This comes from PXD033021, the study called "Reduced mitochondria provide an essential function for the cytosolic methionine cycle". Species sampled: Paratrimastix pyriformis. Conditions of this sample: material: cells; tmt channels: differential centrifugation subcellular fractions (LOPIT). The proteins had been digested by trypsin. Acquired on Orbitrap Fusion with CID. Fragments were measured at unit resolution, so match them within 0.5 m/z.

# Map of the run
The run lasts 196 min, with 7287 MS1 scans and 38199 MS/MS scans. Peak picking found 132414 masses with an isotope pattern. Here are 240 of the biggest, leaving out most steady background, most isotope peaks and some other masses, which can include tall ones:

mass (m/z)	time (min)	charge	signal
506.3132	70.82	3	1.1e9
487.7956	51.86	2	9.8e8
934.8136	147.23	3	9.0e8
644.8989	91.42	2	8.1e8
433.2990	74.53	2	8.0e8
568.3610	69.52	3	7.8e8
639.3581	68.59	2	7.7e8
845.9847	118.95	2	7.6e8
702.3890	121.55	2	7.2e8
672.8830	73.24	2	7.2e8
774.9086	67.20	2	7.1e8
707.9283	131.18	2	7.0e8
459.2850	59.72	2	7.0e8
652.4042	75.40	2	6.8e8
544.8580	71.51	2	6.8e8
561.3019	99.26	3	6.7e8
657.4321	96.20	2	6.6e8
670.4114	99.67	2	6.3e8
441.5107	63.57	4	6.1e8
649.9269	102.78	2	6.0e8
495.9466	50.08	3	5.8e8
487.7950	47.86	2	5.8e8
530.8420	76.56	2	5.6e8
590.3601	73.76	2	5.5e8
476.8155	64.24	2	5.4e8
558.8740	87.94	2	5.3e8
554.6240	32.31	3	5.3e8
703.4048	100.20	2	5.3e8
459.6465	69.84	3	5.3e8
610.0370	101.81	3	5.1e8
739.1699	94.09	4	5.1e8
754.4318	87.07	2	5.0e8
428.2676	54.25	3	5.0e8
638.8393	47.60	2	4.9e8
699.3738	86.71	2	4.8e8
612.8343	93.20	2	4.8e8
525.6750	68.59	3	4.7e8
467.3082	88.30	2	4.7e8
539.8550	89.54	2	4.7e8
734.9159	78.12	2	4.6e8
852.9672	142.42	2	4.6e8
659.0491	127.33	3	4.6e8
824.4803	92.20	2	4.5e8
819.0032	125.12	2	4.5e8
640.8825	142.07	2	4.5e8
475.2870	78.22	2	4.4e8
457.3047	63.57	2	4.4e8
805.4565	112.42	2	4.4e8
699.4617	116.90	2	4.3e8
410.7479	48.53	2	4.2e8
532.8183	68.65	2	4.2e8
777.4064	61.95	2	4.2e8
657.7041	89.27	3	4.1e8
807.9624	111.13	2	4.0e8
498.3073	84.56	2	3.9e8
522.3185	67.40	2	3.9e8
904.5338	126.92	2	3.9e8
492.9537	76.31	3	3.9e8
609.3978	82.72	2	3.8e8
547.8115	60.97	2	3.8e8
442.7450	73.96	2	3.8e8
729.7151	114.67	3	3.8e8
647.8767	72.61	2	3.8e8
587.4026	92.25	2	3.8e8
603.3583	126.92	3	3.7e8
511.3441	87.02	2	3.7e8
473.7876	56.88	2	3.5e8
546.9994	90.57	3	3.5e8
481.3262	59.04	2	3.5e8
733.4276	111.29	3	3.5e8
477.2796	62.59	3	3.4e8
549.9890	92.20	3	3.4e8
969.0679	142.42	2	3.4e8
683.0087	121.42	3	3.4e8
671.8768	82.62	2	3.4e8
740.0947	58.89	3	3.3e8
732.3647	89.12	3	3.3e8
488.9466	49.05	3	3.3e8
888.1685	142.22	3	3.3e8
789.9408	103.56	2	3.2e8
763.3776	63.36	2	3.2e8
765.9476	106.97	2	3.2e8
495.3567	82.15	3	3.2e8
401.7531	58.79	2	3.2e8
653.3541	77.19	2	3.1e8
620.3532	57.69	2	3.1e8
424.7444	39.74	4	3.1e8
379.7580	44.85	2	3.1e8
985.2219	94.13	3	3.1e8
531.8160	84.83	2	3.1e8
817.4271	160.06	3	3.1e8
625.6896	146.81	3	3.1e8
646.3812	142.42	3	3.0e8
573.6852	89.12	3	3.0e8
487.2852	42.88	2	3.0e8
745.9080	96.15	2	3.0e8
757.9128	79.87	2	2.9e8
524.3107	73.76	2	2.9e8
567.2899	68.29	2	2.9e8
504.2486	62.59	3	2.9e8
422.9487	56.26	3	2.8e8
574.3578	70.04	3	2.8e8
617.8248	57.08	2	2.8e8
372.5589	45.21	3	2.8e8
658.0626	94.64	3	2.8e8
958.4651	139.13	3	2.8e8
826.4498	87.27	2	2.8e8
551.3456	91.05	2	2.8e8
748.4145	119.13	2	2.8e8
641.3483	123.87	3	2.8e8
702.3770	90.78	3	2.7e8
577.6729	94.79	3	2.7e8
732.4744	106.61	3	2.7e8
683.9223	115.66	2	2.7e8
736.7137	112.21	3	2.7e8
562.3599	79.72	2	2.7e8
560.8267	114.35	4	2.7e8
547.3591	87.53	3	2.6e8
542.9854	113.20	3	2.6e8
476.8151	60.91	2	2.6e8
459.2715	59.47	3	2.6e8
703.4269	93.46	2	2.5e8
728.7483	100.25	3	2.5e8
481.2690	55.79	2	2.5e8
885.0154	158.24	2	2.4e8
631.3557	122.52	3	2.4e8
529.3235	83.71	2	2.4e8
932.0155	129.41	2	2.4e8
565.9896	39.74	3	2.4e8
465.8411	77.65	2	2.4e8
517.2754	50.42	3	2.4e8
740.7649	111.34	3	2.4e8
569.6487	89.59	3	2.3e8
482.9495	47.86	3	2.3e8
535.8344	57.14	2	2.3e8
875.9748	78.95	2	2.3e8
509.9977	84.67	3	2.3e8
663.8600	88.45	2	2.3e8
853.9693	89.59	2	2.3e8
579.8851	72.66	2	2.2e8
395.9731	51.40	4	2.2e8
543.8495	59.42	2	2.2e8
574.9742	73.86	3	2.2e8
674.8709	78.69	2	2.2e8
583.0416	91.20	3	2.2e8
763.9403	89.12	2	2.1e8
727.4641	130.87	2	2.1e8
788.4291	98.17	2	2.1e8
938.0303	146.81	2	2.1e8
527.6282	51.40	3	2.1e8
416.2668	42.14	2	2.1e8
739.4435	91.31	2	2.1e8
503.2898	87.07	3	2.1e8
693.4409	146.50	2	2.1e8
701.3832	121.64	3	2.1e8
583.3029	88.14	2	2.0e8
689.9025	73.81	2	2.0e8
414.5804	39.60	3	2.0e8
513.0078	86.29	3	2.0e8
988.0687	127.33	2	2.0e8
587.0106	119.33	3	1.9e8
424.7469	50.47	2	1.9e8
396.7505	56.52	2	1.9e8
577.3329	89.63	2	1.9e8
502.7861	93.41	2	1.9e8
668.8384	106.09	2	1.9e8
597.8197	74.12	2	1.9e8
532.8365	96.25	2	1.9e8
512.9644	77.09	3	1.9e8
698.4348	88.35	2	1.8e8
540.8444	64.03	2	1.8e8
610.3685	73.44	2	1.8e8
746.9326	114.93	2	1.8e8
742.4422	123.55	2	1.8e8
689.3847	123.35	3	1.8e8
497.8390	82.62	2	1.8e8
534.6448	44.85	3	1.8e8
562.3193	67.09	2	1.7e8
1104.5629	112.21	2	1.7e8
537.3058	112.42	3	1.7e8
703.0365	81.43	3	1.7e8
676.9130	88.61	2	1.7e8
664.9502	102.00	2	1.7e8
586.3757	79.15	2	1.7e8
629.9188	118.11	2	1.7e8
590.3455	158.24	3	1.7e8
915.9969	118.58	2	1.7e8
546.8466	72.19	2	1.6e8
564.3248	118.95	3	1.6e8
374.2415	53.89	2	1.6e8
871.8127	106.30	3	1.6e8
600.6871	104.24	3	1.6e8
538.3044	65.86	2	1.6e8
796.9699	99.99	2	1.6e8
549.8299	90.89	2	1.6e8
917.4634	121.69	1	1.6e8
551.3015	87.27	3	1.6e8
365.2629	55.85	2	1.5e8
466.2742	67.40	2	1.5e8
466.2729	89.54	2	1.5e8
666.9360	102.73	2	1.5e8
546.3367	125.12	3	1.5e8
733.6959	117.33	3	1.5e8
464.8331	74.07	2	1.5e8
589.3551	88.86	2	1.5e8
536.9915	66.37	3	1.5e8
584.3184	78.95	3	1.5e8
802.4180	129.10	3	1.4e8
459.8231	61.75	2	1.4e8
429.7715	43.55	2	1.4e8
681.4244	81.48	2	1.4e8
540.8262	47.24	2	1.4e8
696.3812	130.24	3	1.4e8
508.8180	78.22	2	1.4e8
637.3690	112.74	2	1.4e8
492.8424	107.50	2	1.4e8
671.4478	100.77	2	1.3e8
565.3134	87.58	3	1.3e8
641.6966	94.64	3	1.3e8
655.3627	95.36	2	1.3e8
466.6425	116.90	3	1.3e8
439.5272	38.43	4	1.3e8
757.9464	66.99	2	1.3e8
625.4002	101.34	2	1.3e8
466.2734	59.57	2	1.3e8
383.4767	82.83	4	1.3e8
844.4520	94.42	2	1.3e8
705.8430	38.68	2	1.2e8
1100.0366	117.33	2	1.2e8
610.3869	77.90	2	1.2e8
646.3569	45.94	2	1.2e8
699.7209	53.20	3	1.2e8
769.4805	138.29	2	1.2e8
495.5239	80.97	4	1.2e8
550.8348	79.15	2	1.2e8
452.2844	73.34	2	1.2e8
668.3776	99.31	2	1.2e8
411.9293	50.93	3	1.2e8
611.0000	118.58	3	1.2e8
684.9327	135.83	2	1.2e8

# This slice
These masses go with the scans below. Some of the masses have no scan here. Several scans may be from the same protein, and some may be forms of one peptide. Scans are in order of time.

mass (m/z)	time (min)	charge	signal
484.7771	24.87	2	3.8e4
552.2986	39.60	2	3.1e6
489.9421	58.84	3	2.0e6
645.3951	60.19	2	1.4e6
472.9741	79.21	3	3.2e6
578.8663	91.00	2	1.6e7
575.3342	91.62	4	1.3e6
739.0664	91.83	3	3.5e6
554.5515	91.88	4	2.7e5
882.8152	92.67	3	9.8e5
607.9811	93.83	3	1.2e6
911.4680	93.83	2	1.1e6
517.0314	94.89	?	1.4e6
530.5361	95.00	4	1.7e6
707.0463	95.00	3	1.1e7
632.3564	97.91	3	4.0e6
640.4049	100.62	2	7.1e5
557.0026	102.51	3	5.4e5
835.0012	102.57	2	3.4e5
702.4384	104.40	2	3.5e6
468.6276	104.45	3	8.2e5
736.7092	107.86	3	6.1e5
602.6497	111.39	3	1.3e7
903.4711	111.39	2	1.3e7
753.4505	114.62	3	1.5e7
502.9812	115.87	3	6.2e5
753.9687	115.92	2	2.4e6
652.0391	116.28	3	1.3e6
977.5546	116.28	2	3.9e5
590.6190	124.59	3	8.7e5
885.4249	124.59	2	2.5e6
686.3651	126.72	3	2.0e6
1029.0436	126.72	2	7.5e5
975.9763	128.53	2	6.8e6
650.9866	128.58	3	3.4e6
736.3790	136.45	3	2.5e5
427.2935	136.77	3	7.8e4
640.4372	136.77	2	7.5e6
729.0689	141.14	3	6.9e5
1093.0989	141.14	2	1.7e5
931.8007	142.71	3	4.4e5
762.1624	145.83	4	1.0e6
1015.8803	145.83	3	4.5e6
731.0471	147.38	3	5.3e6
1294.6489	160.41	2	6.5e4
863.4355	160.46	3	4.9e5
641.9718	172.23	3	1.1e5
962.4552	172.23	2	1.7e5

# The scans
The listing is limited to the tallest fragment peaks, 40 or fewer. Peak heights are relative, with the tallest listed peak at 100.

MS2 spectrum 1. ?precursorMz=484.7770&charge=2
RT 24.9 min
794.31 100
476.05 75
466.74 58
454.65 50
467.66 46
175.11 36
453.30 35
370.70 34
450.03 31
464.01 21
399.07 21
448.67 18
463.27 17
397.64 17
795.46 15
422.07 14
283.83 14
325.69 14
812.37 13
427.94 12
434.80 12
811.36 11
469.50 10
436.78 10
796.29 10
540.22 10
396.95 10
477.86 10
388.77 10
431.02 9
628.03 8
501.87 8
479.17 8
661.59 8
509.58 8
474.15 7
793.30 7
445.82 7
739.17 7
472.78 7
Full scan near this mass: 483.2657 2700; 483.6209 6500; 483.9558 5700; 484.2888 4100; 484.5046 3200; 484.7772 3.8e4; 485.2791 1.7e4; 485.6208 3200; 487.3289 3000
Proposed sequence: [Acetyl]-MHRLITR
ID confidence: 0.25
Lower-ranked matches: -
Marked peaks: {"175.11": "y1", "794.31": "b6", "450.03": "b3-17", "476.05": "precursor-18^2"}

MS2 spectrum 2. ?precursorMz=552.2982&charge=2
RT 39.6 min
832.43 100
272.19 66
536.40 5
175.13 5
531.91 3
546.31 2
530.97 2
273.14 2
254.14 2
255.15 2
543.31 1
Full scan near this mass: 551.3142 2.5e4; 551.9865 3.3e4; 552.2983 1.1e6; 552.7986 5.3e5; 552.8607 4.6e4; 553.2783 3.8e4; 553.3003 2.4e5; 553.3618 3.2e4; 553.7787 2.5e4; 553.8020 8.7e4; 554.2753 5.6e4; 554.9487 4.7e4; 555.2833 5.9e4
Proposed sequence: [TMT6plex]-SAETVDPR
ID confidence: 0.75
Lower-ranked matches: -
Marked peaks: {"175.13": "y1", "272.19": "y2", "832.43": "b6", "254.14": "y2-18"}

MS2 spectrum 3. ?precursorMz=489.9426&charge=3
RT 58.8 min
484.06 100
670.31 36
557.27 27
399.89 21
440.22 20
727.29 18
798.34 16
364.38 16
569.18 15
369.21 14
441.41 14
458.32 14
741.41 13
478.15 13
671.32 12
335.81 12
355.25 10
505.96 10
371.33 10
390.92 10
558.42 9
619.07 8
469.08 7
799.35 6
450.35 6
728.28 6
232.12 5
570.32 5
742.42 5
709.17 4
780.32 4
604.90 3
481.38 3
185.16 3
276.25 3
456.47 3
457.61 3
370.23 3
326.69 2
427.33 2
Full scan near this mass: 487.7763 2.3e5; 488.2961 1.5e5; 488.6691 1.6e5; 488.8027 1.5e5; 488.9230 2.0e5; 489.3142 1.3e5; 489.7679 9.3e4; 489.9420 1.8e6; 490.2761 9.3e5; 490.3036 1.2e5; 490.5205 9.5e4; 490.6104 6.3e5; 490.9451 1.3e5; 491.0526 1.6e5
Proposed sequence: [TMT6plex]-VEVLAGTEAHGR
ID confidence: 0.99
Lower-ranked matches: -
Marked peaks: {"232.12": "y2", "369.21": "y3", "185.16": "y3^2", "440.22": "y4", "569.18": "y5", "670.31": "y6", "727.29": "y7", "364.38": "y7^2", "798.34": "y8", "456.47": "y9^2", "458.32": "b2", "557.27": "b3", "741.41": "b5", "371.33": "b5^2", "450.35": "b7^2", "619.07": "b10^2", "355.25": "y7-18^2", "335.81": "y6^2 or b4^2", "390.92": "b6-18^2 or y8-18^2", "399.89": "b6^2 or y8^2", "505.96": "y10^2 or b8-18^2", "484.06": "precursor-18^3", "370.23": "y3 iso1", "558.42": "b3 iso1", "671.32": "y6 iso1", "728.28": "y7 iso1", "742.42": "b5 iso1", "799.35": "y8 iso1"}

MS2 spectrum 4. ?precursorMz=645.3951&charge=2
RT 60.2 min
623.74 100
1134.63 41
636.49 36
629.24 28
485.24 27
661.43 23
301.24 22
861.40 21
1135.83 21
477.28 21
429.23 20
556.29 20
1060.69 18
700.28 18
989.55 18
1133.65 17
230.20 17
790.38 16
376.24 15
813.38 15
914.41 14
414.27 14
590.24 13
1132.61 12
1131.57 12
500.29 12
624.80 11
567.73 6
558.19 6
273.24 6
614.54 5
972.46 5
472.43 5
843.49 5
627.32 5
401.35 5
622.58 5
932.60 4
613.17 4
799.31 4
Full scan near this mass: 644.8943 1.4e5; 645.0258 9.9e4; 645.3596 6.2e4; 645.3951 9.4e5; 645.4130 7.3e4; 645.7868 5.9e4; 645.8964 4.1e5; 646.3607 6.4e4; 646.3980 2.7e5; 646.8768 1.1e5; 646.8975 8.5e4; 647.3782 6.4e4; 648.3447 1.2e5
Proposed sequence: [TMT6plex]-AQAEALTK[TMT6plex]
ID confidence: 0.99
Lower-ranked matches: -
Marked peaks: {"376.24": "y1", "477.28": "y2", "590.24": "y3", "661.43": "y4", "790.38": "y5", "861.40": "y6", "989.55": "y7", "301.24": "b1", "429.23": "b2", "500.29": "b3", "629.24": "b4", "700.28": "b5", "813.38": "b6", "914.41": "b7", "843.49": "y6-18", "972.46": "y7-17", "273.24": "a1", "401.35": "a2", "636.49": "precursor-18^2"}

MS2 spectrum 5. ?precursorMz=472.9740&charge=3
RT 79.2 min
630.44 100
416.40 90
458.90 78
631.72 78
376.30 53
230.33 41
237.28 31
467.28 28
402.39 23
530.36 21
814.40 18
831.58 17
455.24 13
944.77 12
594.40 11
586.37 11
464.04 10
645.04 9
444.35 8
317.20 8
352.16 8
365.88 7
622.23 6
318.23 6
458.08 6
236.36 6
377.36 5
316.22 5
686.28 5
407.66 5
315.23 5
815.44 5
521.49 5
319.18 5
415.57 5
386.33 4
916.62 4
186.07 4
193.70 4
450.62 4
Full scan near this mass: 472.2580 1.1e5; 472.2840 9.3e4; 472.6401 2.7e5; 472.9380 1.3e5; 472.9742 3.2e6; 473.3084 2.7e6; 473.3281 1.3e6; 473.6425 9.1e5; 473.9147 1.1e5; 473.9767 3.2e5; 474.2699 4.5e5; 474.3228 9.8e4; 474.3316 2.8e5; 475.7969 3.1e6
Proposed sequence: [TMT6plex]-RLFGQLPK[TMT6plex]
ID confidence: 0.98
Lower-ranked matches: -
Marked peaks: {"376.30": "y1", "237.28": "y2^2", "586.37": "y3", "193.70": "b1^2", "831.58": "b5", "416.40": "b5^2", "944.77": "b6", "521.49": "b7^2", "455.24": "y2-18", "464.04": "b6-18^2", "467.28": "precursor-18^3", "377.36": "y1 iso1"}

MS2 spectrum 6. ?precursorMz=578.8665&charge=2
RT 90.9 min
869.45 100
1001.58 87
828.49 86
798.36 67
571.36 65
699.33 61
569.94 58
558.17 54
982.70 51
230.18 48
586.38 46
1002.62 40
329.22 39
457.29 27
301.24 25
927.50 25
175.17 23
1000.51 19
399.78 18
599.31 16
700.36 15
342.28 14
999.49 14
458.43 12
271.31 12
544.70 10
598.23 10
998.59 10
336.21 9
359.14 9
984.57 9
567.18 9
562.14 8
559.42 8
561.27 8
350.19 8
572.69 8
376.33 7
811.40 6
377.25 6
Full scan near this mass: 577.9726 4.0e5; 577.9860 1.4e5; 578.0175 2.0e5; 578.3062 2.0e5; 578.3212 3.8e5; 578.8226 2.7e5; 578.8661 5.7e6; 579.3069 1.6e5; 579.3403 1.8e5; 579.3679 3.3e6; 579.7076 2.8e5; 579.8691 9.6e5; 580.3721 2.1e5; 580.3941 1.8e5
Proposed sequence: [TMT6plex]-VQEIVALR
ID confidence: 0.99
Lower-ranked matches: -
Marked peaks: {"175.17": "y1", "359.14": "y3", "571.36": "y5", "828.49": "y7", "329.22": "b1", "457.29": "b2", "586.38": "b3", "699.33": "b4", "798.36": "b5", "869.45": "b6", "982.70": "b7", "271.31": "y2-17", "811.40": "y7-17", "301.24": "a1", "558.17": "a3", "569.94": "precursor-18^2"}

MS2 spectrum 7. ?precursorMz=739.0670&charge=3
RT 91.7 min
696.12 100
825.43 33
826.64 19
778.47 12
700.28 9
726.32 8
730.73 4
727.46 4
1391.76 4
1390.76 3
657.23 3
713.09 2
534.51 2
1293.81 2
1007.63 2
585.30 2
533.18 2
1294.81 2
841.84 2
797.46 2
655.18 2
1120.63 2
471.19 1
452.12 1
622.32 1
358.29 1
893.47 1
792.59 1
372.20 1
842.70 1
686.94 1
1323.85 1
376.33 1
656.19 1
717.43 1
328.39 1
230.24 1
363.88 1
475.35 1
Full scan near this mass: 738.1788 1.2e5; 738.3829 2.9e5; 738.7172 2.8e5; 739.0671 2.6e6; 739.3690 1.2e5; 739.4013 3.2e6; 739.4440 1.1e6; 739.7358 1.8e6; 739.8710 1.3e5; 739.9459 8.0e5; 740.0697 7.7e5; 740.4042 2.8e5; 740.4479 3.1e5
Proposed sequence: [TMT6plex]-AAPEGAVPPEGALGHVATWR
ID confidence: 0.90
Lower-ranked matches: -
Marked peaks: {"1390.76": "y13", "696.12": "y13^2", "726.32": "b6", "825.43": "b7", "727.46": "b6 iso1", "1391.76": "y13 iso1"}

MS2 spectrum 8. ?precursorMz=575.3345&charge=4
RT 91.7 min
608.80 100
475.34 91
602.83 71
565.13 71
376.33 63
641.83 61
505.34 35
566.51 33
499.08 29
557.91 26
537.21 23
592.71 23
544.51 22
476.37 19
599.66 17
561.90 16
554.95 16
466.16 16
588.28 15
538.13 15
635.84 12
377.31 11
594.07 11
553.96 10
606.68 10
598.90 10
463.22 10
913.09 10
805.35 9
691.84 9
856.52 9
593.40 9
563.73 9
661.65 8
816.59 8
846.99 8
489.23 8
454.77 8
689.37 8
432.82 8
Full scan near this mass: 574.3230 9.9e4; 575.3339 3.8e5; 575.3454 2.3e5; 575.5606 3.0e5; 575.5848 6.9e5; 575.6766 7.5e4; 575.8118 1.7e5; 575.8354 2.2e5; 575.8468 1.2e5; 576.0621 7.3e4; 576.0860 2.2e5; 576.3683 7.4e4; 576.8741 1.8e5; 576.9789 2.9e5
Proposed sequence: [TMT6plex]-AWGHLNPHPGVVDTLVK[TMT6plex]
ID confidence: 0.75
Lower-ranked matches: -
Marked peaks: {"376.33": "y1", "475.34": "y2", "588.28": "y3", "544.51": "b3", "454.77": "b6^2", "432.82": "b10^3", "466.16": "b11^3", "805.35": "b13^2", "608.80": "b15^3", "641.83": "b16^3", "846.99": "b14-18^2", "377.31": "y1 iso1", "476.37": "y2 iso1"}

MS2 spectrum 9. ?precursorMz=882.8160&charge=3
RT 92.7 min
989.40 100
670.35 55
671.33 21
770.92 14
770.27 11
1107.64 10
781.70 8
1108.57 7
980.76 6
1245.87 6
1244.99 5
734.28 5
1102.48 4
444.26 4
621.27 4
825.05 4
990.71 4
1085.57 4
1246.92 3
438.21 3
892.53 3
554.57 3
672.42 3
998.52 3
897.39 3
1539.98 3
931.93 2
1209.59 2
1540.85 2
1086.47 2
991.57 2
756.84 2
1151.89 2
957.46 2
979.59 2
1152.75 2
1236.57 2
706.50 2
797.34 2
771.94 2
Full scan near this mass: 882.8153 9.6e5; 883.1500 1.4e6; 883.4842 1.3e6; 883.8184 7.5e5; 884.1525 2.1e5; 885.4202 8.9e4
Proposed sequence: [TMT6plex]-NYNIYTSPK[TMT6plex]PPQDPEVLGR
ID confidence: 0.99
Lower-ranked matches: -
Marked peaks: {"444.26": "y4", "670.35": "y6", "1107.64": "y10", "554.57": "y10^2", "781.70": "y12^2", "825.05": "y13^2", "621.27": "b3", "734.28": "b4", "897.39": "b5", "998.52": "b6", "1085.57": "b7", "1539.98": "b9", "770.92": "b9^2", "989.40": "b13^2", "671.33": "y6 iso1", "1086.47": "b7 iso1", "1108.57": "y10 iso1", "1540.85": "b9 iso1"}

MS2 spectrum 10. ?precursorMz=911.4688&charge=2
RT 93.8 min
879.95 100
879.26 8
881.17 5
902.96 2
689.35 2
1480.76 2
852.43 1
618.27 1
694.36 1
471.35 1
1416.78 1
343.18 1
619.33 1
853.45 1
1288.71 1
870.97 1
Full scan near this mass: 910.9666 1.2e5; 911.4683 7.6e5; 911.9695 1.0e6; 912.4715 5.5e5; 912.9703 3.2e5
Proposed sequence: [TMT6plex]-IGAFAYM[Oxidation]EC[Carbamidomethyl]SAK[TMT6plex]
ID confidence: 0.90
Lower-ranked matches: -
Marked peaks: {"694.36": "y4", "343.18": "b1", "471.35": "b3", "689.35": "b5", "852.43": "b6"}

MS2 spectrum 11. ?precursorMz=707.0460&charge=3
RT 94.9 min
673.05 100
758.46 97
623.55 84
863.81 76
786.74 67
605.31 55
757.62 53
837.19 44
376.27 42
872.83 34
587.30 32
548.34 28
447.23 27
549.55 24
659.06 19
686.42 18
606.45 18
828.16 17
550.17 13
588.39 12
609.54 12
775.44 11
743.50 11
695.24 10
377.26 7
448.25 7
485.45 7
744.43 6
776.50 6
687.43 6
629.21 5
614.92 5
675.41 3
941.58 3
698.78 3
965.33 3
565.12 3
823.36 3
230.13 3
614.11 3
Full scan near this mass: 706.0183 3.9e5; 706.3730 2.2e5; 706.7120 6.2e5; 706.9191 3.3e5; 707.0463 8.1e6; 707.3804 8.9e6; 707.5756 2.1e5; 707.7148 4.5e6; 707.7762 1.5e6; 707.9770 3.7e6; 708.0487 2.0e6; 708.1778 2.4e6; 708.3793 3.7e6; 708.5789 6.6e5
Proposed sequence: [TMT6plex]-FHDNPEEFVAVGTAK[TMT6plex]
ID confidence: 0.99
Lower-ranked matches: -
Marked peaks: {"376.27": "y1", "447.23": "y2", "548.34": "y3", "605.31": "y4", "775.44": "y6", "377.26": "b1", "629.21": "b3", "743.50": "b4", "485.45": "b6^2", "550.17": "b7^2", "623.55": "b8^2", "673.05": "b9^2", "757.62": "b11^2", "786.74": "b12^2", "837.19": "b13^2", "872.83": "b14^2", "686.42": "y5-18", "823.36": "b5-17", "828.16": "b13-18^2", "448.25": "y2 iso1", "606.45": "y4 iso1", "744.43": "b4 iso1", "776.50": "y6 iso1"}

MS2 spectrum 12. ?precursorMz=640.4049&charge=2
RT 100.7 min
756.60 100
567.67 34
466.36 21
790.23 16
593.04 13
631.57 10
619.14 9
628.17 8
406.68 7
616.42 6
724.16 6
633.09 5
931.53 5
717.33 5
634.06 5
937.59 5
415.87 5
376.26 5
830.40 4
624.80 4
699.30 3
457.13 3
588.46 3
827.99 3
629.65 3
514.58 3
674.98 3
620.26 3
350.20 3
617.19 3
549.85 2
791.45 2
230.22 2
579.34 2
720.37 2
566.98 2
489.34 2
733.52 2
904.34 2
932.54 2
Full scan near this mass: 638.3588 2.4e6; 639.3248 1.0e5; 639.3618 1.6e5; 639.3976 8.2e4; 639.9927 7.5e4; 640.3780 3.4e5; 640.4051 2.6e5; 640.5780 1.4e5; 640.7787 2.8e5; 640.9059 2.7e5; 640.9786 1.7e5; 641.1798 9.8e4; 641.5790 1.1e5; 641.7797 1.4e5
Proposed sequence: [TMT6plex]-IFETAIK[TMT6plex]
ID confidence: 0.90
Lower-ranked matches: -
Marked peaks: {"376.26": "y1", "489.34": "y2", "790.23": "y5", "937.59": "y6", "619.14": "b3", "720.37": "b4", "904.34": "b6", "631.57": "precursor-18^2", "620.26": "b3 iso1"}

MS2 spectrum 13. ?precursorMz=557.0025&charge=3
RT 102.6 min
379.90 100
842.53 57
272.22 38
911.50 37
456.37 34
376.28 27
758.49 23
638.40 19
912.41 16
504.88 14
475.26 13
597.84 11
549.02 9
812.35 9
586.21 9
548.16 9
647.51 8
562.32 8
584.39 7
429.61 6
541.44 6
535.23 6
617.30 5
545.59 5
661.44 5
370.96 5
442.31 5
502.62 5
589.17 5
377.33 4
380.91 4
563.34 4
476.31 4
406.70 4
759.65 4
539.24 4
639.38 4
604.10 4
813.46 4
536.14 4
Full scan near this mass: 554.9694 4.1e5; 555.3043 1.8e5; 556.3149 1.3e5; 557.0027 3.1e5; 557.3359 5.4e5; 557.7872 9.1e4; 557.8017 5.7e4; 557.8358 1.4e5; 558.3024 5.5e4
Proposed sequence: [TMT6plex]-DQIPEVPVSVK[TMT6plex]
ID confidence: 0.99
Lower-ranked matches: -
Marked peaks: {"376.28": "y1", "475.26": "y2", "562.32": "y3", "661.44": "y4", "758.49": "y5", "379.90": "y5^2", "586.21": "b3", "812.35": "b5", "406.70": "b5^2", "911.50": "b6", "456.37": "b6^2", "504.88": "b7^2", "597.84": "b9^2", "647.51": "b10^2", "638.40": "b10-18^2", "377.33": "y1 iso1", "476.31": "y2 iso1", "759.65": "y5 iso1", "813.46": "b5 iso1", "912.41": "b6 iso1"}

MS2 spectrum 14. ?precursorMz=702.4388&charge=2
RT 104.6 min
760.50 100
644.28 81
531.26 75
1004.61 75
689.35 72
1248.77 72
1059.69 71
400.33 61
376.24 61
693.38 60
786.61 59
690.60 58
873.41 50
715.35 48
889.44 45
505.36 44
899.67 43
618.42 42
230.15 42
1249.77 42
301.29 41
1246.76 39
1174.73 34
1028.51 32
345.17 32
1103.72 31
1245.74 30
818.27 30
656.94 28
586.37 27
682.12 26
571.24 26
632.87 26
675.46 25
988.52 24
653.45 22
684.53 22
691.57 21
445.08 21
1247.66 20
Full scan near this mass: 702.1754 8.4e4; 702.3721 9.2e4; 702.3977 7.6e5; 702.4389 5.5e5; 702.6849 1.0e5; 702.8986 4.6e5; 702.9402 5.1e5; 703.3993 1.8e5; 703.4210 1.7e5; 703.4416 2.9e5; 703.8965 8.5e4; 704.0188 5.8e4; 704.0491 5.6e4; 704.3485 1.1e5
Proposed sequence: [TMT6plex]-AVMIAAIEK[TMT6plex]
ID confidence: 0.99
Lower-ranked matches: -
Marked peaks: {"376.24": "y1", "505.36": "y2", "618.42": "y3", "689.35": "y4", "345.17": "y4^2", "760.50": "y5", "873.41": "y6", "1004.61": "y7", "1103.72": "y8", "301.29": "b1", "400.33": "b2", "531.26": "b3", "644.28": "b4", "715.35": "b5", "786.61": "b6", "899.67": "b7", "1028.51": "b8", "693.38": "precursor-18^2"}

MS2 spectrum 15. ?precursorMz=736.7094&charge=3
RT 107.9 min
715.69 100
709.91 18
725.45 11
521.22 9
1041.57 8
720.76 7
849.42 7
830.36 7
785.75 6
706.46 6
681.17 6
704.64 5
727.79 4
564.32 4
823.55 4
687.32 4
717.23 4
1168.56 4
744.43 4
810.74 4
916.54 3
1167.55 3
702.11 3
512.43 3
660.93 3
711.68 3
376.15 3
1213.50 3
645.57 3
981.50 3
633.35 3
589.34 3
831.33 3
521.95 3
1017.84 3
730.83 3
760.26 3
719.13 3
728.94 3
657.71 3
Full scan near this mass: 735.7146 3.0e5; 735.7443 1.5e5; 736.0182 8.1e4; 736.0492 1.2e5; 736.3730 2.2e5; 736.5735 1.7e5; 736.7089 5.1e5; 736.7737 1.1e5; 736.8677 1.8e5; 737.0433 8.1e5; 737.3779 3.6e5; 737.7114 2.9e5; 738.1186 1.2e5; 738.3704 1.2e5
Proposed sequence: [TMT6plex]-M[Oxidation]PDLFFGNPNHEYIIR
ID confidence: 0.99
Lower-ranked matches: -
Marked peaks: {"564.32": "y4", "830.36": "y6", "1041.57": "y8", "521.22": "y8^2", "916.54": "y15^2", "589.34": "b3", "849.42": "b5", "1167.55": "b8"}

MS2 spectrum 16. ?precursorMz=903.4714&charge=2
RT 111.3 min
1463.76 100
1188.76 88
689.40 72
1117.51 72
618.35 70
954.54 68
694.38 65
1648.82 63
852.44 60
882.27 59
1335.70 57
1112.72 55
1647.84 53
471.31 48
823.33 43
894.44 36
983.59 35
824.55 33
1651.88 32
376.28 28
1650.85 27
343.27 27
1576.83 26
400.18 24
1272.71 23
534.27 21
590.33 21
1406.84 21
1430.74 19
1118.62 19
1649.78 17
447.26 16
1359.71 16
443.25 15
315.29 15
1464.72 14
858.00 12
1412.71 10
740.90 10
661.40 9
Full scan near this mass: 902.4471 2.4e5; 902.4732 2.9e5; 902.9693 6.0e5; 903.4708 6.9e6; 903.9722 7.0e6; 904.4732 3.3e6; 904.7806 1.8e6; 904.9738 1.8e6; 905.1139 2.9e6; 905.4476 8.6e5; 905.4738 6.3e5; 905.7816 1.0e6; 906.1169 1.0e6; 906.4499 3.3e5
Compared with scan 10, this peptide measures about 15.99 Da lighter. Shared peaks include that scan's b1, b3, b5, b6 and y4.
Proposed sequence: [TMT6plex]-IGAFAYMEC[Carbamidomethyl]SAK[TMT6plex]
ID confidence: 0.99
Lower-ranked matches: -
Marked peaks: {"376.28": "y1", "447.26": "y2", "534.27": "y3", "694.38": "y4", "823.33": "y5", "954.54": "y6", "1117.51": "y7", "1188.76": "y8", "1335.70": "y9", "1406.84": "y10", "1463.76": "y11", "343.27": "b1", "400.18": "b2", "471.31": "b3", "618.35": "b4", "689.40": "b5", "852.44": "b6", "983.59": "b7", "1112.72": "b8", "1272.71": "b9", "1359.71": "b10", "1430.74": "b11", "1412.71": "b11-18", "315.29": "a1", "443.25": "a3", "590.33": "a4", "661.40": "a5", "894.44": "precursor-18^2", "1118.62": "y7 iso1", "1464.72": "y11 iso1"}

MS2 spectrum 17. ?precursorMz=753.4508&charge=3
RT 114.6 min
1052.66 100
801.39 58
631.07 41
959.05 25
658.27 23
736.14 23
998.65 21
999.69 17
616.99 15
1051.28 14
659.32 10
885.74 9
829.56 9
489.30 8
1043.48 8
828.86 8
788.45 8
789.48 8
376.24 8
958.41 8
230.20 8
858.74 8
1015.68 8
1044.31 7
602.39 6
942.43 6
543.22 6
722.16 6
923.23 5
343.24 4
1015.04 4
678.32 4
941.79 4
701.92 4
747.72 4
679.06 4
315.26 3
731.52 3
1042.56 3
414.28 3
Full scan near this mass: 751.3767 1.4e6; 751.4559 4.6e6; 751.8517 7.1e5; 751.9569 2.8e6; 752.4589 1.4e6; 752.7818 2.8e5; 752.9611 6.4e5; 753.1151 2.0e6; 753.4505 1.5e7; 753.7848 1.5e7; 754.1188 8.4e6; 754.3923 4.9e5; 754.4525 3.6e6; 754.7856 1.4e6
Proposed sequence: [TMT6plex]-IAEDMNK[TMT6plex]PLGEILK[TMT6plex]
ID confidence: 0.99
Lower-ranked matches: -
Marked peaks: {"376.24": "y1", "489.30": "y2", "602.39": "y3", "731.52": "y4", "788.45": "y5", "998.65": "y7", "678.32": "y8^2", "801.39": "y10^2", "858.74": "y11^2", "923.23": "y12^2", "959.05": "y13^2", "343.24": "b1", "414.28": "b2", "543.22": "b3", "658.27": "b4", "631.07": "b7^2", "736.14": "b9^2", "828.86": "b11^2", "885.74": "b12^2", "315.26": "a1", "659.32": "b4 iso1", "999.69": "y7 iso1"}

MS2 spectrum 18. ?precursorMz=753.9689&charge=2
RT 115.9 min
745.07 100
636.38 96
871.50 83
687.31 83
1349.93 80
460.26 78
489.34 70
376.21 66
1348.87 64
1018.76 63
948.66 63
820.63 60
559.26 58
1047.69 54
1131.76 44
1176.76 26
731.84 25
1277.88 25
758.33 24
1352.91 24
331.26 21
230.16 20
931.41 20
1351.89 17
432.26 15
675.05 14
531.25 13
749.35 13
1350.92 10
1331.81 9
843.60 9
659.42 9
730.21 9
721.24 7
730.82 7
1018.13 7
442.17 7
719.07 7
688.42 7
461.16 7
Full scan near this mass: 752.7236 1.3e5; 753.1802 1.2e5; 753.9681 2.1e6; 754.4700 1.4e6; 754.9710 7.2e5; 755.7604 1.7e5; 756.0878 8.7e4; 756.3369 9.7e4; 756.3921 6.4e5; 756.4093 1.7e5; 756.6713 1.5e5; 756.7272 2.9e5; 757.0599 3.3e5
Proposed sequence: [TMT6plex]-TEVQALFLK[TMT6plex]
ID confidence: 0.99
Lower-ranked matches: -
Marked peaks: {"376.21": "y1", "489.34": "y2", "636.38": "y3", "749.35": "y4", "820.63": "y5", "948.66": "y6", "1047.69": "y7", "1176.76": "y8", "331.26": "b1", "460.26": "b2", "559.26": "b3", "687.31": "b4", "758.33": "b5", "871.50": "b6", "1018.76": "b7", "1131.76": "b8", "442.17": "b2-18", "432.26": "a2", "531.25": "a3", "659.42": "a4", "843.60": "a6", "745.07": "precursor-18^2", "461.16": "b2 iso1", "688.42": "b4 iso1"}

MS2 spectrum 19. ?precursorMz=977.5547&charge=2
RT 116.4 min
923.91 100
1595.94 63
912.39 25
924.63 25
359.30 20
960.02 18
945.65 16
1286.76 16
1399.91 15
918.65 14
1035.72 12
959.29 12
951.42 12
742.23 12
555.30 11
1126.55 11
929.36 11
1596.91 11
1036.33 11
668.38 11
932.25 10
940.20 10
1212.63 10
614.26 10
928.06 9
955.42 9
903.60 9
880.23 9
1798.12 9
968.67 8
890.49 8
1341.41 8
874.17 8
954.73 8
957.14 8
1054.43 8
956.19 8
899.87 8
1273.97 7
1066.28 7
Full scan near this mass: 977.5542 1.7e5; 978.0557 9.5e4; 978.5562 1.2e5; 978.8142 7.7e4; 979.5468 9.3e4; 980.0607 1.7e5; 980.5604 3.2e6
Proposed sequence: [TMT6plex]-EPVIC[Carbamidomethyl]TIGIQPSALAR
ID confidence: 0.99
Lower-ranked matches: -
Marked peaks: {"614.26": "y6", "742.23": "y7", "912.39": "y9", "1126.55": "y11", "1286.76": "y12", "1399.91": "y13", "1595.94": "y15", "555.30": "b3", "668.38": "b4", "929.36": "b6", "1212.63": "b9", "359.30": "y3 or b1", "968.67": "precursor-18^2", "1596.91": "y15 iso1"}

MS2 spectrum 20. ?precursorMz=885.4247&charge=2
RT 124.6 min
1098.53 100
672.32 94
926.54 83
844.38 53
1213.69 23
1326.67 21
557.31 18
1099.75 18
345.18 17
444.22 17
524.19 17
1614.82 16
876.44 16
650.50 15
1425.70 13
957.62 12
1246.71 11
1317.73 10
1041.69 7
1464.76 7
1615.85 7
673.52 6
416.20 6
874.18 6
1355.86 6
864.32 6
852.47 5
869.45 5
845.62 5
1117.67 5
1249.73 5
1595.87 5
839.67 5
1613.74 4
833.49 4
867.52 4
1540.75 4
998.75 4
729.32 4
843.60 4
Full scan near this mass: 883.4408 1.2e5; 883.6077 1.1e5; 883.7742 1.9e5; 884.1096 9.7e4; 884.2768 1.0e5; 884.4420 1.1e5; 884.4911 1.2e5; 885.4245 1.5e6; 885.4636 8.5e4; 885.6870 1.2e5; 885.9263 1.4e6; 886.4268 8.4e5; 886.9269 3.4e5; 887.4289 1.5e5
Proposed sequence: [TMT6plex]-DVIDGDLC[Carbamidomethyl]EAFMR
ID confidence: 0.99
Lower-ranked matches: -
Marked peaks: {"524.19": "y4", "926.54": "y7", "1041.69": "y8", "1098.53": "y9", "1213.69": "y10", "1326.67": "y11", "1425.70": "y12", "345.18": "b1", "444.22": "b2", "557.31": "b3", "672.32": "b4", "729.32": "b5", "844.38": "b6", "957.62": "b7", "1117.67": "b8", "1246.71": "b9", "1317.73": "b10", "1464.76": "b11", "1595.87": "b12", "416.20": "a2", "876.44": "precursor-18^2"}

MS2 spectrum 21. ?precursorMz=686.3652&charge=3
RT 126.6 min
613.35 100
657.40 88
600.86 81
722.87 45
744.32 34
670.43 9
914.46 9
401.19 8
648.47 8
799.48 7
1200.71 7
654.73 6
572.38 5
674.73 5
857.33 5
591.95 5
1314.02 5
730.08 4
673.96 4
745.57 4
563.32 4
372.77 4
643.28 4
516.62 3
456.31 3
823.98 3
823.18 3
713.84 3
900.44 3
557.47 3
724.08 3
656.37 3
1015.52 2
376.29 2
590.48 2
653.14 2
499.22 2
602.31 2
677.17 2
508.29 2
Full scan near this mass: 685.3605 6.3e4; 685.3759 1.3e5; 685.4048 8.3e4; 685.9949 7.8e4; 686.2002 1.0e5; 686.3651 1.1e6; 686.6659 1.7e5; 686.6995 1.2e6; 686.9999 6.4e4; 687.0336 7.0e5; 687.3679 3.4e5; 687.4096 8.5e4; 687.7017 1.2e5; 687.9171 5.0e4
Proposed sequence: [TMT6plex]-LITIETDQGLMPDPER
ID confidence: 0.99
Lower-ranked matches: -
Marked peaks: {"401.19": "y3", "613.35": "y5", "744.32": "y6", "372.77": "y6^2", "857.33": "y7", "914.46": "y8", "456.31": "b2", "557.47": "b3", "670.43": "b4", "799.48": "b5", "900.44": "b6", "1015.52": "b7", "572.38": "b8^2", "1200.71": "b9", "600.86": "b9^2", "657.40": "b10^2", "722.87": "b11^2", "499.22": "y4-17", "563.32": "b8-18^2", "591.95": "b9-18^2", "648.47": "b10-18^2", "713.84": "b11-18^2"}

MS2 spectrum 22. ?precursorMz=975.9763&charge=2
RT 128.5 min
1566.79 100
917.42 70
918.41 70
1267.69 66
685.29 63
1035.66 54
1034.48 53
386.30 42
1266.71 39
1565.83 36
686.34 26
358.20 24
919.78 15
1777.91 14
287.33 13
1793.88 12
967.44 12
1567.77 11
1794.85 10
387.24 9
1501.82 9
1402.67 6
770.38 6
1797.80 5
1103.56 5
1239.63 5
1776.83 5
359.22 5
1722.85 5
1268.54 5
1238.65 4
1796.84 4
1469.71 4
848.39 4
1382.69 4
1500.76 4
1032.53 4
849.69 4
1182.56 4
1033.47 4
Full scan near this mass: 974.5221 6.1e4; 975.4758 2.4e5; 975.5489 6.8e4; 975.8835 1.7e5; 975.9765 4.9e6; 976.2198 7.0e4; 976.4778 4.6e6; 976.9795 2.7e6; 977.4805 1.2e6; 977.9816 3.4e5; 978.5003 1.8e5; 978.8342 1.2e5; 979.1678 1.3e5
Proposed sequence: [TMT6plex]-GVPSDYADFGYVFER
ID confidence: 0.99
Lower-ranked matches: -
Marked peaks: {"770.38": "y6", "917.42": "y7", "1032.53": "y8", "1103.56": "y9", "1266.71": "y10", "1565.83": "y13", "287.33": "b1", "386.30": "b2", "685.29": "b5", "848.39": "b6", "919.78": "b7", "1034.48": "b8", "1238.65": "b10", "1500.76": "b12", "1776.83": "b14", "358.20": "a2", "387.24": "b2 iso1", "686.34": "b5 iso1"}

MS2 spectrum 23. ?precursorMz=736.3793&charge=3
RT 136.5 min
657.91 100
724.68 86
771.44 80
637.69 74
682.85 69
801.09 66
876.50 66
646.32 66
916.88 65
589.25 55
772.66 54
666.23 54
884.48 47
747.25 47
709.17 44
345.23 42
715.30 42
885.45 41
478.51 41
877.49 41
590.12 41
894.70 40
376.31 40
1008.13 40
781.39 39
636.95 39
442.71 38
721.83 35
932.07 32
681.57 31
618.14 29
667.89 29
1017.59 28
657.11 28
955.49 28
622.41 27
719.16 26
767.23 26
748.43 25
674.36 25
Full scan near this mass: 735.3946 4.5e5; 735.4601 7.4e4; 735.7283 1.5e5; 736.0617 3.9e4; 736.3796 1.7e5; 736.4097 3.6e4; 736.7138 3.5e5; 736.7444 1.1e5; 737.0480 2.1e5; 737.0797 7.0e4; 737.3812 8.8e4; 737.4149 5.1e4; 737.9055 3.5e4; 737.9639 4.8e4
Proposed sequence: [TMT6plex]-EIEGLLADDGAM[Oxidation]TGPFGLR
ID confidence: 0.99
Lower-ranked matches: -
Marked peaks: {"345.23": "y3", "589.25": "y5", "646.32": "y6", "747.25": "y7", "719.16": "y14^2", "771.44": "b5", "884.48": "b6", "955.49": "b7", "657.11": "b11^2", "781.39": "b13^2", "932.07": "b16^2", "1008.13": "b18-18^2", "618.14": "y12-18^2 or y12-17^2", "748.43": "y7 iso1"}

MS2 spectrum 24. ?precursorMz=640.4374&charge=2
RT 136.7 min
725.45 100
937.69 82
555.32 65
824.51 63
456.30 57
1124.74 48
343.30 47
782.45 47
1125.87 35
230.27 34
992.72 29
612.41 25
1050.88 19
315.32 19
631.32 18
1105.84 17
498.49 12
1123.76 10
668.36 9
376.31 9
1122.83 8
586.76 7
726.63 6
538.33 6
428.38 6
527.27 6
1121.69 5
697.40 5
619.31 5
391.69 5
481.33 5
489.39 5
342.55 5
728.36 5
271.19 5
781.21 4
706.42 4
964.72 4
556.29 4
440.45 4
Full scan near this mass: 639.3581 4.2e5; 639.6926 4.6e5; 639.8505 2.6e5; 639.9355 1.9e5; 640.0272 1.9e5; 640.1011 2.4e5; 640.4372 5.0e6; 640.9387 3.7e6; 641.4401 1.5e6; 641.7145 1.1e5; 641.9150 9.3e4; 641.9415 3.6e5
Proposed sequence: [TMT6plex]-LLVGLGPILR
ID confidence: 0.99
Lower-ranked matches: -
Marked peaks: {"498.49": "y4", "668.36": "y6", "725.45": "y7", "824.51": "y8", "937.69": "y9", "343.30": "b1", "456.30": "b2", "612.41": "b4", "782.45": "b6", "992.72": "b8", "1105.84": "b9", "271.19": "y2-17", "481.33": "y4-17", "315.32": "a1", "428.38": "a2", "527.27": "a3", "697.40": "a5", "964.72": "a8", "555.32": "y5 or b3", "631.32": "precursor-18^2", "726.63": "y7 iso1"}

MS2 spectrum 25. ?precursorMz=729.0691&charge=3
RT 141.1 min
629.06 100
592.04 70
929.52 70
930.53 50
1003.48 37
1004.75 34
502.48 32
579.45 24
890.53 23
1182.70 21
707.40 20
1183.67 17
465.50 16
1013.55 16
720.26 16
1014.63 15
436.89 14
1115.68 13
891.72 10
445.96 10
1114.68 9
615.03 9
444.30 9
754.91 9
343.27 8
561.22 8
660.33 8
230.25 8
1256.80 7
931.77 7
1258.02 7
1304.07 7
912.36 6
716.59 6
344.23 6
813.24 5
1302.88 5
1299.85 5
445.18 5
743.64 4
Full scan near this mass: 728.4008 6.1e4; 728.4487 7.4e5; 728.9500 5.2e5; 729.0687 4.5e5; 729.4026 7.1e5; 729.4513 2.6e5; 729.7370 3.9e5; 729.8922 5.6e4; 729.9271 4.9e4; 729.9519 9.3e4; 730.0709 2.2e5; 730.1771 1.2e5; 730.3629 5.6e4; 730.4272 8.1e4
Proposed sequence: [TMT6plex]-EMAVTELPGVPTAVWTVR
ID confidence: 0.90
Lower-ranked matches: -
Marked peaks: {"929.52": "y8", "465.50": "y8^2", "1182.70": "y11", "592.04": "y11^2", "890.53": "b6", "445.96": "b6^2", "1003.48": "b7", "502.48": "b7^2", "579.45": "b9^2", "1256.80": "b10", "629.06": "b10^2", "912.36": "y8-17", "891.72": "b6 iso1", "930.53": "y8 iso1", "1183.67": "y11 iso1"}

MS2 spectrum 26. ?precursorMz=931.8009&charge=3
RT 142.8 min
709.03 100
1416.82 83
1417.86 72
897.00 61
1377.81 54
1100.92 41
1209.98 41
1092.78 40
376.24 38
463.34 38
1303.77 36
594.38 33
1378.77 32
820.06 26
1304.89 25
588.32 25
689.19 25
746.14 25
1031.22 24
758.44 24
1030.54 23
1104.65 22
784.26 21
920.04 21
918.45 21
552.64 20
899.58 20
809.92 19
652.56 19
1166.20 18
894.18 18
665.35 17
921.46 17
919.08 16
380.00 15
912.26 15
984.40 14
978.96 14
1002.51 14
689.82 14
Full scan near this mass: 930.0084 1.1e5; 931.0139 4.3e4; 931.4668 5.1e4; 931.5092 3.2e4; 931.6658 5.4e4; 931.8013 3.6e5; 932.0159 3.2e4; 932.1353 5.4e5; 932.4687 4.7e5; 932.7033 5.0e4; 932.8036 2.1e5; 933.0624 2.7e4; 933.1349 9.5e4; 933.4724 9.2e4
Proposed sequence: [TMT6plex]-SLDC[Carbamidomethyl]VNWAQLPEIDEEAMSK[TMT6plex]
ID confidence: 0.90
Lower-ranked matches: -
Marked peaks: {"376.24": "y1", "463.34": "y2", "594.38": "y3", "665.35": "y4", "1377.81": "y10", "689.19": "y10^2", "746.14": "y11^2", "809.92": "y12^2", "918.45": "b6", "1104.65": "b7", "588.32": "b8^2", "1303.77": "b9", "652.56": "b9^2", "1416.82": "b10", "709.03": "b10^2", "1100.92": "b17^2", "1166.20": "b18^2", "1209.98": "b19^2", "1304.89": "b9 iso1", "1378.77": "y10 iso1", "1417.86": "b10 iso1"}

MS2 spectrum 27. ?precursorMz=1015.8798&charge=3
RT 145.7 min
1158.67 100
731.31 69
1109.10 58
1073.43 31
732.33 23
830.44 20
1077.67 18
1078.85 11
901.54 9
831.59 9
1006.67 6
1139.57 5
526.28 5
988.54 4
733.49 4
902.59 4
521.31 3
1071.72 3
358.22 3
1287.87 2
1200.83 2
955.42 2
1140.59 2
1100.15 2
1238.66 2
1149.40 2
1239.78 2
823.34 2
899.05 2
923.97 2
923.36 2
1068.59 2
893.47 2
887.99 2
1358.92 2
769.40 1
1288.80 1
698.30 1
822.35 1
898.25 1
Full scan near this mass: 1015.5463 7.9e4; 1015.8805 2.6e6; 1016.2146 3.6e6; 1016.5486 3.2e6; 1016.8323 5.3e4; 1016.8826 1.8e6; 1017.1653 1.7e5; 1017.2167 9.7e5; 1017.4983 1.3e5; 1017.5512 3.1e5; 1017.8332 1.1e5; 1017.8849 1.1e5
Proposed sequence: [TMT6plex]-QPAPAQALAPIASEAEAEGLAVPLSC[Carbamidomethyl]VR
ID confidence: 0.99
Lower-ranked matches: -
Marked peaks: {"521.31": "y4", "731.31": "y6", "830.44": "y7", "901.54": "y8", "1071.72": "y10", "1200.83": "y11", "358.22": "b1", "526.28": "b3", "1006.67": "b8", "1077.67": "b9", "1287.87": "b11", "1073.43": "b20^2", "732.33": "y6 iso1", "831.59": "y7 iso1", "902.59": "y8 iso1", "1078.85": "b9 iso1", "1288.80": "b11 iso1"}

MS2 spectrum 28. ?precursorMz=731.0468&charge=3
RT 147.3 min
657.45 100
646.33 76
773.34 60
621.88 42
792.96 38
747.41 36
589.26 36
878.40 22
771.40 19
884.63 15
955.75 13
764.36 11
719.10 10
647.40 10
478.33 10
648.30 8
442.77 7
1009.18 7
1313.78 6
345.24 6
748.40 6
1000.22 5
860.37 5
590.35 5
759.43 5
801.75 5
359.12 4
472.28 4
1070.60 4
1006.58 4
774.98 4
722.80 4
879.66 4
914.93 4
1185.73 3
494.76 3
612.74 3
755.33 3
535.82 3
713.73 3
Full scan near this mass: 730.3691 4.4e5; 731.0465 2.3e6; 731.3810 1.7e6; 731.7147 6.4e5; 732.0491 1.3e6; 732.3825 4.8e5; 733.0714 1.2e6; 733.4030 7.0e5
Compared with scan 23, the neutral mass is about 16.00 Da lighter. The peaks in common include scan 23's b5, b6, b7, b11^2, y3, y5, y6 and y7. Shifted by that mass, divided by the ion's charge: that scan's b13^2 to 773.34.
Proposed sequence: [TMT6plex]-EIEGLLADDGAMTGPFGLR
ID confidence: 0.99
Lower-ranked matches: -
Marked peaks: {"345.24": "y3", "589.26": "y5", "646.33": "y6", "747.41": "y7", "878.40": "y8", "1006.58": "y10", "359.12": "b1", "472.28": "b2", "771.40": "b5", "884.63": "b6", "955.75": "b7", "478.33": "b7^2", "1070.60": "b8", "1185.73": "b9", "621.88": "b10^2", "1313.78": "b11", "657.45": "b11^2", "722.80": "b12^2", "773.34": "b13^2", "1009.18": "b18^2", "494.76": "y10-18^2", "612.74": "b10-18^2", "764.36": "b13-18^2", "792.96": "b14-18^2", "914.93": "b16-18^2", "1000.22": "b18-18^2", "590.35": "y5 iso1", "647.40": "y6 iso1", "748.40": "y7 iso1"}

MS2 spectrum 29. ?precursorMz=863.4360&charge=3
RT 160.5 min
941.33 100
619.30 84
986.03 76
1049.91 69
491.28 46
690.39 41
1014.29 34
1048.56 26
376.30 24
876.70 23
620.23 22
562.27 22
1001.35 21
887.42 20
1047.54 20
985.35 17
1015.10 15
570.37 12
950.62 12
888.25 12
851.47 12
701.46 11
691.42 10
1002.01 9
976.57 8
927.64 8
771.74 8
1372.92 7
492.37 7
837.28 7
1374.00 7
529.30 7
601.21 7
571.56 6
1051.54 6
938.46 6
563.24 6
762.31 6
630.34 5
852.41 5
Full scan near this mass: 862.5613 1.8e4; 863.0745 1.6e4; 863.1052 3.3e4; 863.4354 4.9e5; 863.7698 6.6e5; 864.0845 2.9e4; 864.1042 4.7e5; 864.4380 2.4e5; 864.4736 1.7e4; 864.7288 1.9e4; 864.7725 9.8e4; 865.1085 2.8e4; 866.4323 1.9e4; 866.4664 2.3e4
Proposed sequence: [TMT6plex]-WLTAWC[Carbamidomethyl]PLDYDTFAGADK[TMT6plex]
ID confidence: 0.99
Lower-ranked matches: -
Marked peaks: {"376.30": "y1", "491.28": "y2", "562.27": "y3", "619.30": "y4", "690.39": "y5", "938.46": "y7", "851.47": "y13^2", "529.30": "b2", "630.34": "b3", "701.46": "b4", "887.42": "b5", "1047.54": "b6", "876.70": "b12^2", "985.35": "b14^2", "1014.29": "b15^2", "1049.91": "b16^2", "762.31": "y12-18^2", "976.57": "b14-18^2", "492.37": "y2 iso1", "563.24": "y3 iso1", "620.23": "y4 iso1", "691.42": "y5 iso1", "888.25": "b5 iso1"}

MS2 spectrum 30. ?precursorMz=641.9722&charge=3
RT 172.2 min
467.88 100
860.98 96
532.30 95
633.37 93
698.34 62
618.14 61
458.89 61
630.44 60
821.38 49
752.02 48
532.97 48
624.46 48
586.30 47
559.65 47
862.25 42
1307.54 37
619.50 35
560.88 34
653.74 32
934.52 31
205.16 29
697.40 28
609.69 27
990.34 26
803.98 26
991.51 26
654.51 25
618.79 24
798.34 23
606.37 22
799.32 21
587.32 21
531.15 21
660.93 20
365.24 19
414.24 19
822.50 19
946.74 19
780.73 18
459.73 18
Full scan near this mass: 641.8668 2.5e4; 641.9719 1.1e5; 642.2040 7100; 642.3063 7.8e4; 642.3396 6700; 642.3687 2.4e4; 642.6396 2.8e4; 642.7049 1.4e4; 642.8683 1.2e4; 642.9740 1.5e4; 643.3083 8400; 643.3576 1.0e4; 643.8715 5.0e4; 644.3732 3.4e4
Proposed sequence: [TMT6plex]-DFLDTIEGDAPVGC[Carbamidomethyl]W
ID confidence: 0.99
Lower-ranked matches: -
Marked peaks: {"205.16": "y1", "365.24": "y2", "618.14": "y5", "990.34": "y9", "821.38": "b5", "934.52": "b6", "532.30": "b7^2", "618.79": "b9^2", "653.74": "b10^2", "752.02": "b12^2", "780.73": "b13^2", "609.69": "b9-18^2 or b9-17^2", "822.50": "b5 iso1"}

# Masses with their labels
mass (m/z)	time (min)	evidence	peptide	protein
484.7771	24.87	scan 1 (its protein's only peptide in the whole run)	[Acetyl]-MHRLITR (only a guess)	Protein kinase domain-containing protein (A0ABQ8UC27), if the peptide is right (rests on one peptide)
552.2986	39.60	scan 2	[TMT6plex]-SAETVDPR (uncertain)	Pre-mRNA-splicing factor RSE1 (A0ABQ8UH97), if the peptide is right
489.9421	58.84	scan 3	[TMT6plex]-VEVLAGTEAHGR	Mannose-1-phosphate guanylyltransferase (A0ABQ8URW0)
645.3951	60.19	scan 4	[TMT6plex]-AQAEALTK[TMT6plex]	Mannose-1-phosphate guanylyltransferase (A0ABQ8URW0)
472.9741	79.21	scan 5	[TMT6plex]-RLFGQLPK[TMT6plex]	Mannose-1-phosphate guanylyltransferase (A0ABQ8URW0)
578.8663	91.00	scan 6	[TMT6plex]-VQEIVALR	Pre-mRNA-splicing factor RSE1 (A0ABQ8UH97)
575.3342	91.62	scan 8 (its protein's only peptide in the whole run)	[TMT6plex]-AWGHLNPHPGVVDTLVK[TMT6plex] (uncertain)	Haloacid dehalogenase-like hydrolase (A0ABQ8UE70), if the peptide is right (rests on one peptide)
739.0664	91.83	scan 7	[TMT6plex]-AAPEGAVPPEGALGHVATWR	Nitroreductase family protein (A0ABQ8UDK8)
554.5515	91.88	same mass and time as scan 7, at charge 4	[TMT6plex]-AAPEGAVPPEGALGHVATWR	Nitroreductase family protein (A0ABQ8UDK8)
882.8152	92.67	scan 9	[TMT6plex]-NYNIYTSPK[TMT6plex]PPQDPEVLGR	Adenylate kinase 2 (A0ABQ8UI60)
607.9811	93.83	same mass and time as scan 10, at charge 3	[TMT6plex]-IGAFAYM[Oxidation]EC[Carbamidomethyl]SAK[TMT6plex]	Rho-related protein racB (A0ABQ8UFD9)
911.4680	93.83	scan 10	[TMT6plex]-IGAFAYM[Oxidation]EC[Carbamidomethyl]SAK[TMT6plex]	Rho-related protein racB (A0ABQ8UFD9)
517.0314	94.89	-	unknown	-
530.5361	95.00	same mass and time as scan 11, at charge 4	[TMT6plex]-FHDNPEEFVAVGTAK[TMT6plex]	Pre-mRNA-splicing factor RSE1 (A0ABQ8UH97)
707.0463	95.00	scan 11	[TMT6plex]-FHDNPEEFVAVGTAK[TMT6plex]	Pre-mRNA-splicing factor RSE1 (A0ABQ8UH97)
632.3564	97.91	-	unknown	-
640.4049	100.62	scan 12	[TMT6plex]-IFETAIK[TMT6plex]	Rho-related protein racB (A0ABQ8UFD9)
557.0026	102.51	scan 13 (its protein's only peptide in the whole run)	[TMT6plex]-DQIPEVPVSVK[TMT6plex]	tRNA-dihydrouridine synthase (A0ABQ8URU8) (rests on one peptide)
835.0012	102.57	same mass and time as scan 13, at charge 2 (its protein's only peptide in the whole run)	[TMT6plex]-DQIPEVPVSVK[TMT6plex]	tRNA-dihydrouridine synthase (A0ABQ8URU8) (rests on one peptide)
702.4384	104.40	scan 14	[TMT6plex]-AVMIAAIEK[TMT6plex]	Pre-mRNA-splicing factor RSE1 (A0ABQ8UH97)
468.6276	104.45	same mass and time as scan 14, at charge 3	[TMT6plex]-AVMIAAIEK[TMT6plex]	Pre-mRNA-splicing factor RSE1 (A0ABQ8UH97)
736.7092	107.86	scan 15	[TMT6plex]-M[Oxidation]PDLFFGNPNHEYIIR	Radial spoke head protein 9 homolog (A0ABQ8UFW8)
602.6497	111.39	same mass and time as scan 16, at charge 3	[TMT6plex]-IGAFAYMEC[Carbamidomethyl]SAK[TMT6plex]	Rho-related protein racB (A0ABQ8UFD9)
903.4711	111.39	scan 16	[TMT6plex]-IGAFAYMEC[Carbamidomethyl]SAK[TMT6plex]	Rho-related protein racB (A0ABQ8UFD9)
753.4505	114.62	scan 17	[TMT6plex]-IAEDMNK[TMT6plex]PLGEILK[TMT6plex]	Pre-mRNA-splicing factor RSE1 (A0ABQ8UH97)
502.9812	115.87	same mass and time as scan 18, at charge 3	[TMT6plex]-TEVQALFLK[TMT6plex]	Adenylate kinase 2 (A0ABQ8UI60)
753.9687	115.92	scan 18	[TMT6plex]-TEVQALFLK[TMT6plex]	Adenylate kinase 2 (A0ABQ8UI60)
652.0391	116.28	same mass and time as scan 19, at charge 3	[TMT6plex]-EPVIC[Carbamidomethyl]TIGIQPSALAR	Mannose-1-phosphate guanylyltransferase (A0ABQ8URW0)
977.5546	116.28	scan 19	[TMT6plex]-EPVIC[Carbamidomethyl]TIGIQPSALAR	Mannose-1-phosphate guanylyltransferase (A0ABQ8URW0)
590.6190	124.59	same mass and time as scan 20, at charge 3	[TMT6plex]-DVIDGDLC[Carbamidomethyl]EAFMR	Pre-mRNA-splicing factor RSE1 (A0ABQ8UH97)
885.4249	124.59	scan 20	[TMT6plex]-DVIDGDLC[Carbamidomethyl]EAFMR	Pre-mRNA-splicing factor RSE1 (A0ABQ8UH97)
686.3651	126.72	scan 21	[TMT6plex]-LITIETDQGLMPDPER	Pre-mRNA-splicing factor RSE1 (A0ABQ8UH97)
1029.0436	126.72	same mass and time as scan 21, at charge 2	[TMT6plex]-LITIETDQGLMPDPER	Pre-mRNA-splicing factor RSE1 (A0ABQ8UH97)
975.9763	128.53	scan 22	[TMT6plex]-GVPSDYADFGYVFER	Nitroreductase family protein (A0ABQ8UDK8)
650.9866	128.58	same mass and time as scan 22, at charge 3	[TMT6plex]-GVPSDYADFGYVFER	Nitroreductase family protein (A0ABQ8UDK8)
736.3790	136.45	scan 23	[TMT6plex]-EIEGLLADDGAM[Oxidation]TGPFGLR	Nitroreductase family protein (A0ABQ8UDK8)
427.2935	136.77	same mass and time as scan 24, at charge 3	[TMT6plex]-LLVGLGPILR	Pre-mRNA-splicing factor RSE1 (A0ABQ8UH97)
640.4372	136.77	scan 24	[TMT6plex]-LLVGLGPILR	Pre-mRNA-splicing factor RSE1 (A0ABQ8UH97)
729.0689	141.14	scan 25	[TMT6plex]-EMAVTELPGVPTAVWTVR	Pre-mRNA-splicing factor RSE1 (A0ABQ8UH97)
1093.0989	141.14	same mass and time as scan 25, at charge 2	[TMT6plex]-EMAVTELPGVPTAVWTVR	Pre-mRNA-splicing factor RSE1 (A0ABQ8UH97)
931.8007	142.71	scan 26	[TMT6plex]-SLDC[Carbamidomethyl]VNWAQLPEIDEEAMSK[TMT6plex]	Radial spoke head protein 9 homolog (A0ABQ8UFW8)
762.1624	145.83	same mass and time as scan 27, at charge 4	[TMT6plex]-QPAPAQALAPIASEAEAEGLAVPLSC[Carbamidomethyl]VR	Nitroreductase family protein (A0ABQ8UDK8)
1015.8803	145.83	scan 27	[TMT6plex]-QPAPAQALAPIASEAEAEGLAVPLSC[Carbamidomethyl]VR	Nitroreductase family protein (A0ABQ8UDK8)
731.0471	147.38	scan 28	[TMT6plex]-EIEGLLADDGAMTGPFGLR	Nitroreductase family protein (A0ABQ8UDK8)
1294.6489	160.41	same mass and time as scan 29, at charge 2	[TMT6plex]-WLTAWC[Carbamidomethyl]PLDYDTFAGADK[TMT6plex]	Pre-mRNA-splicing factor RSE1 (A0ABQ8UH97)
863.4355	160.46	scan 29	[TMT6plex]-WLTAWC[Carbamidomethyl]PLDYDTFAGADK[TMT6plex]	Pre-mRNA-splicing factor RSE1 (A0ABQ8UH97)
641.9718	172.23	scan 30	[TMT6plex]-DFLDTIEGDAPVGC[Carbamidomethyl]W	Radial spoke head protein 9 homolog (A0ABQ8UFW8)
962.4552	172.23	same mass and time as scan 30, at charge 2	[TMT6plex]-DFLDTIEGDAPVGC[Carbamidomethyl]W	Radial spoke head protein 9 homolog (A0ABQ8UFW8)

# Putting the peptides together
- Scans 3, 4, 5 and 19: 4 peptides of Mannose-1-phosphate guanylyltransferase (PAPYR_3504, A0ABQ8URW0). These scans cover residues 164-179, 283-290, 419-426 and 443-454 of its 482 residues.
- Scans 6, 11, 14, 17, 20, 21, 24, 25 and 29: 9 peptides of Pre-mRNA-splicing factor RSE1 (PAPYR_6125, A0ABQ8UH97). These scans cover residues 30-37, 131-139, 426-443, 801-816, 899-913, 965-974, 1038-1055, 1125-1137 and 1146-1159 of its 1169 residues. Scan 2 may belong here too.
- Scans 7, 22, 23, 27 and 28: 4 peptides of Nitroreductase family protein (PAPYR_8698, A0ABQ8UDK8). These scans cover residues 119-137, 173-187, 234-261 and 330-349 of its 352 residues.
- Scans 9 and 18: 2 peptides of Adenylate kinase 2 (PAPYR_5183, A0ABQ8UI60). These scans cover residues 113-121 and 325-343 of its 405 residues.
- Scans 10, 12 and 16: 2 peptides of Rho-related protein racB (PAPYR_7074, A0ABQ8UFD9). These scans cover residues 139-150 and 159-165 of its 181 residues.
- Scans 15, 26 and 30: 3 peptides of Radial spoke head protein 9 homolog (PAPYR_6266, A0ABQ8UFW8). These scans cover residues 71-90, 94-109 and 245-259 of its 359 residues.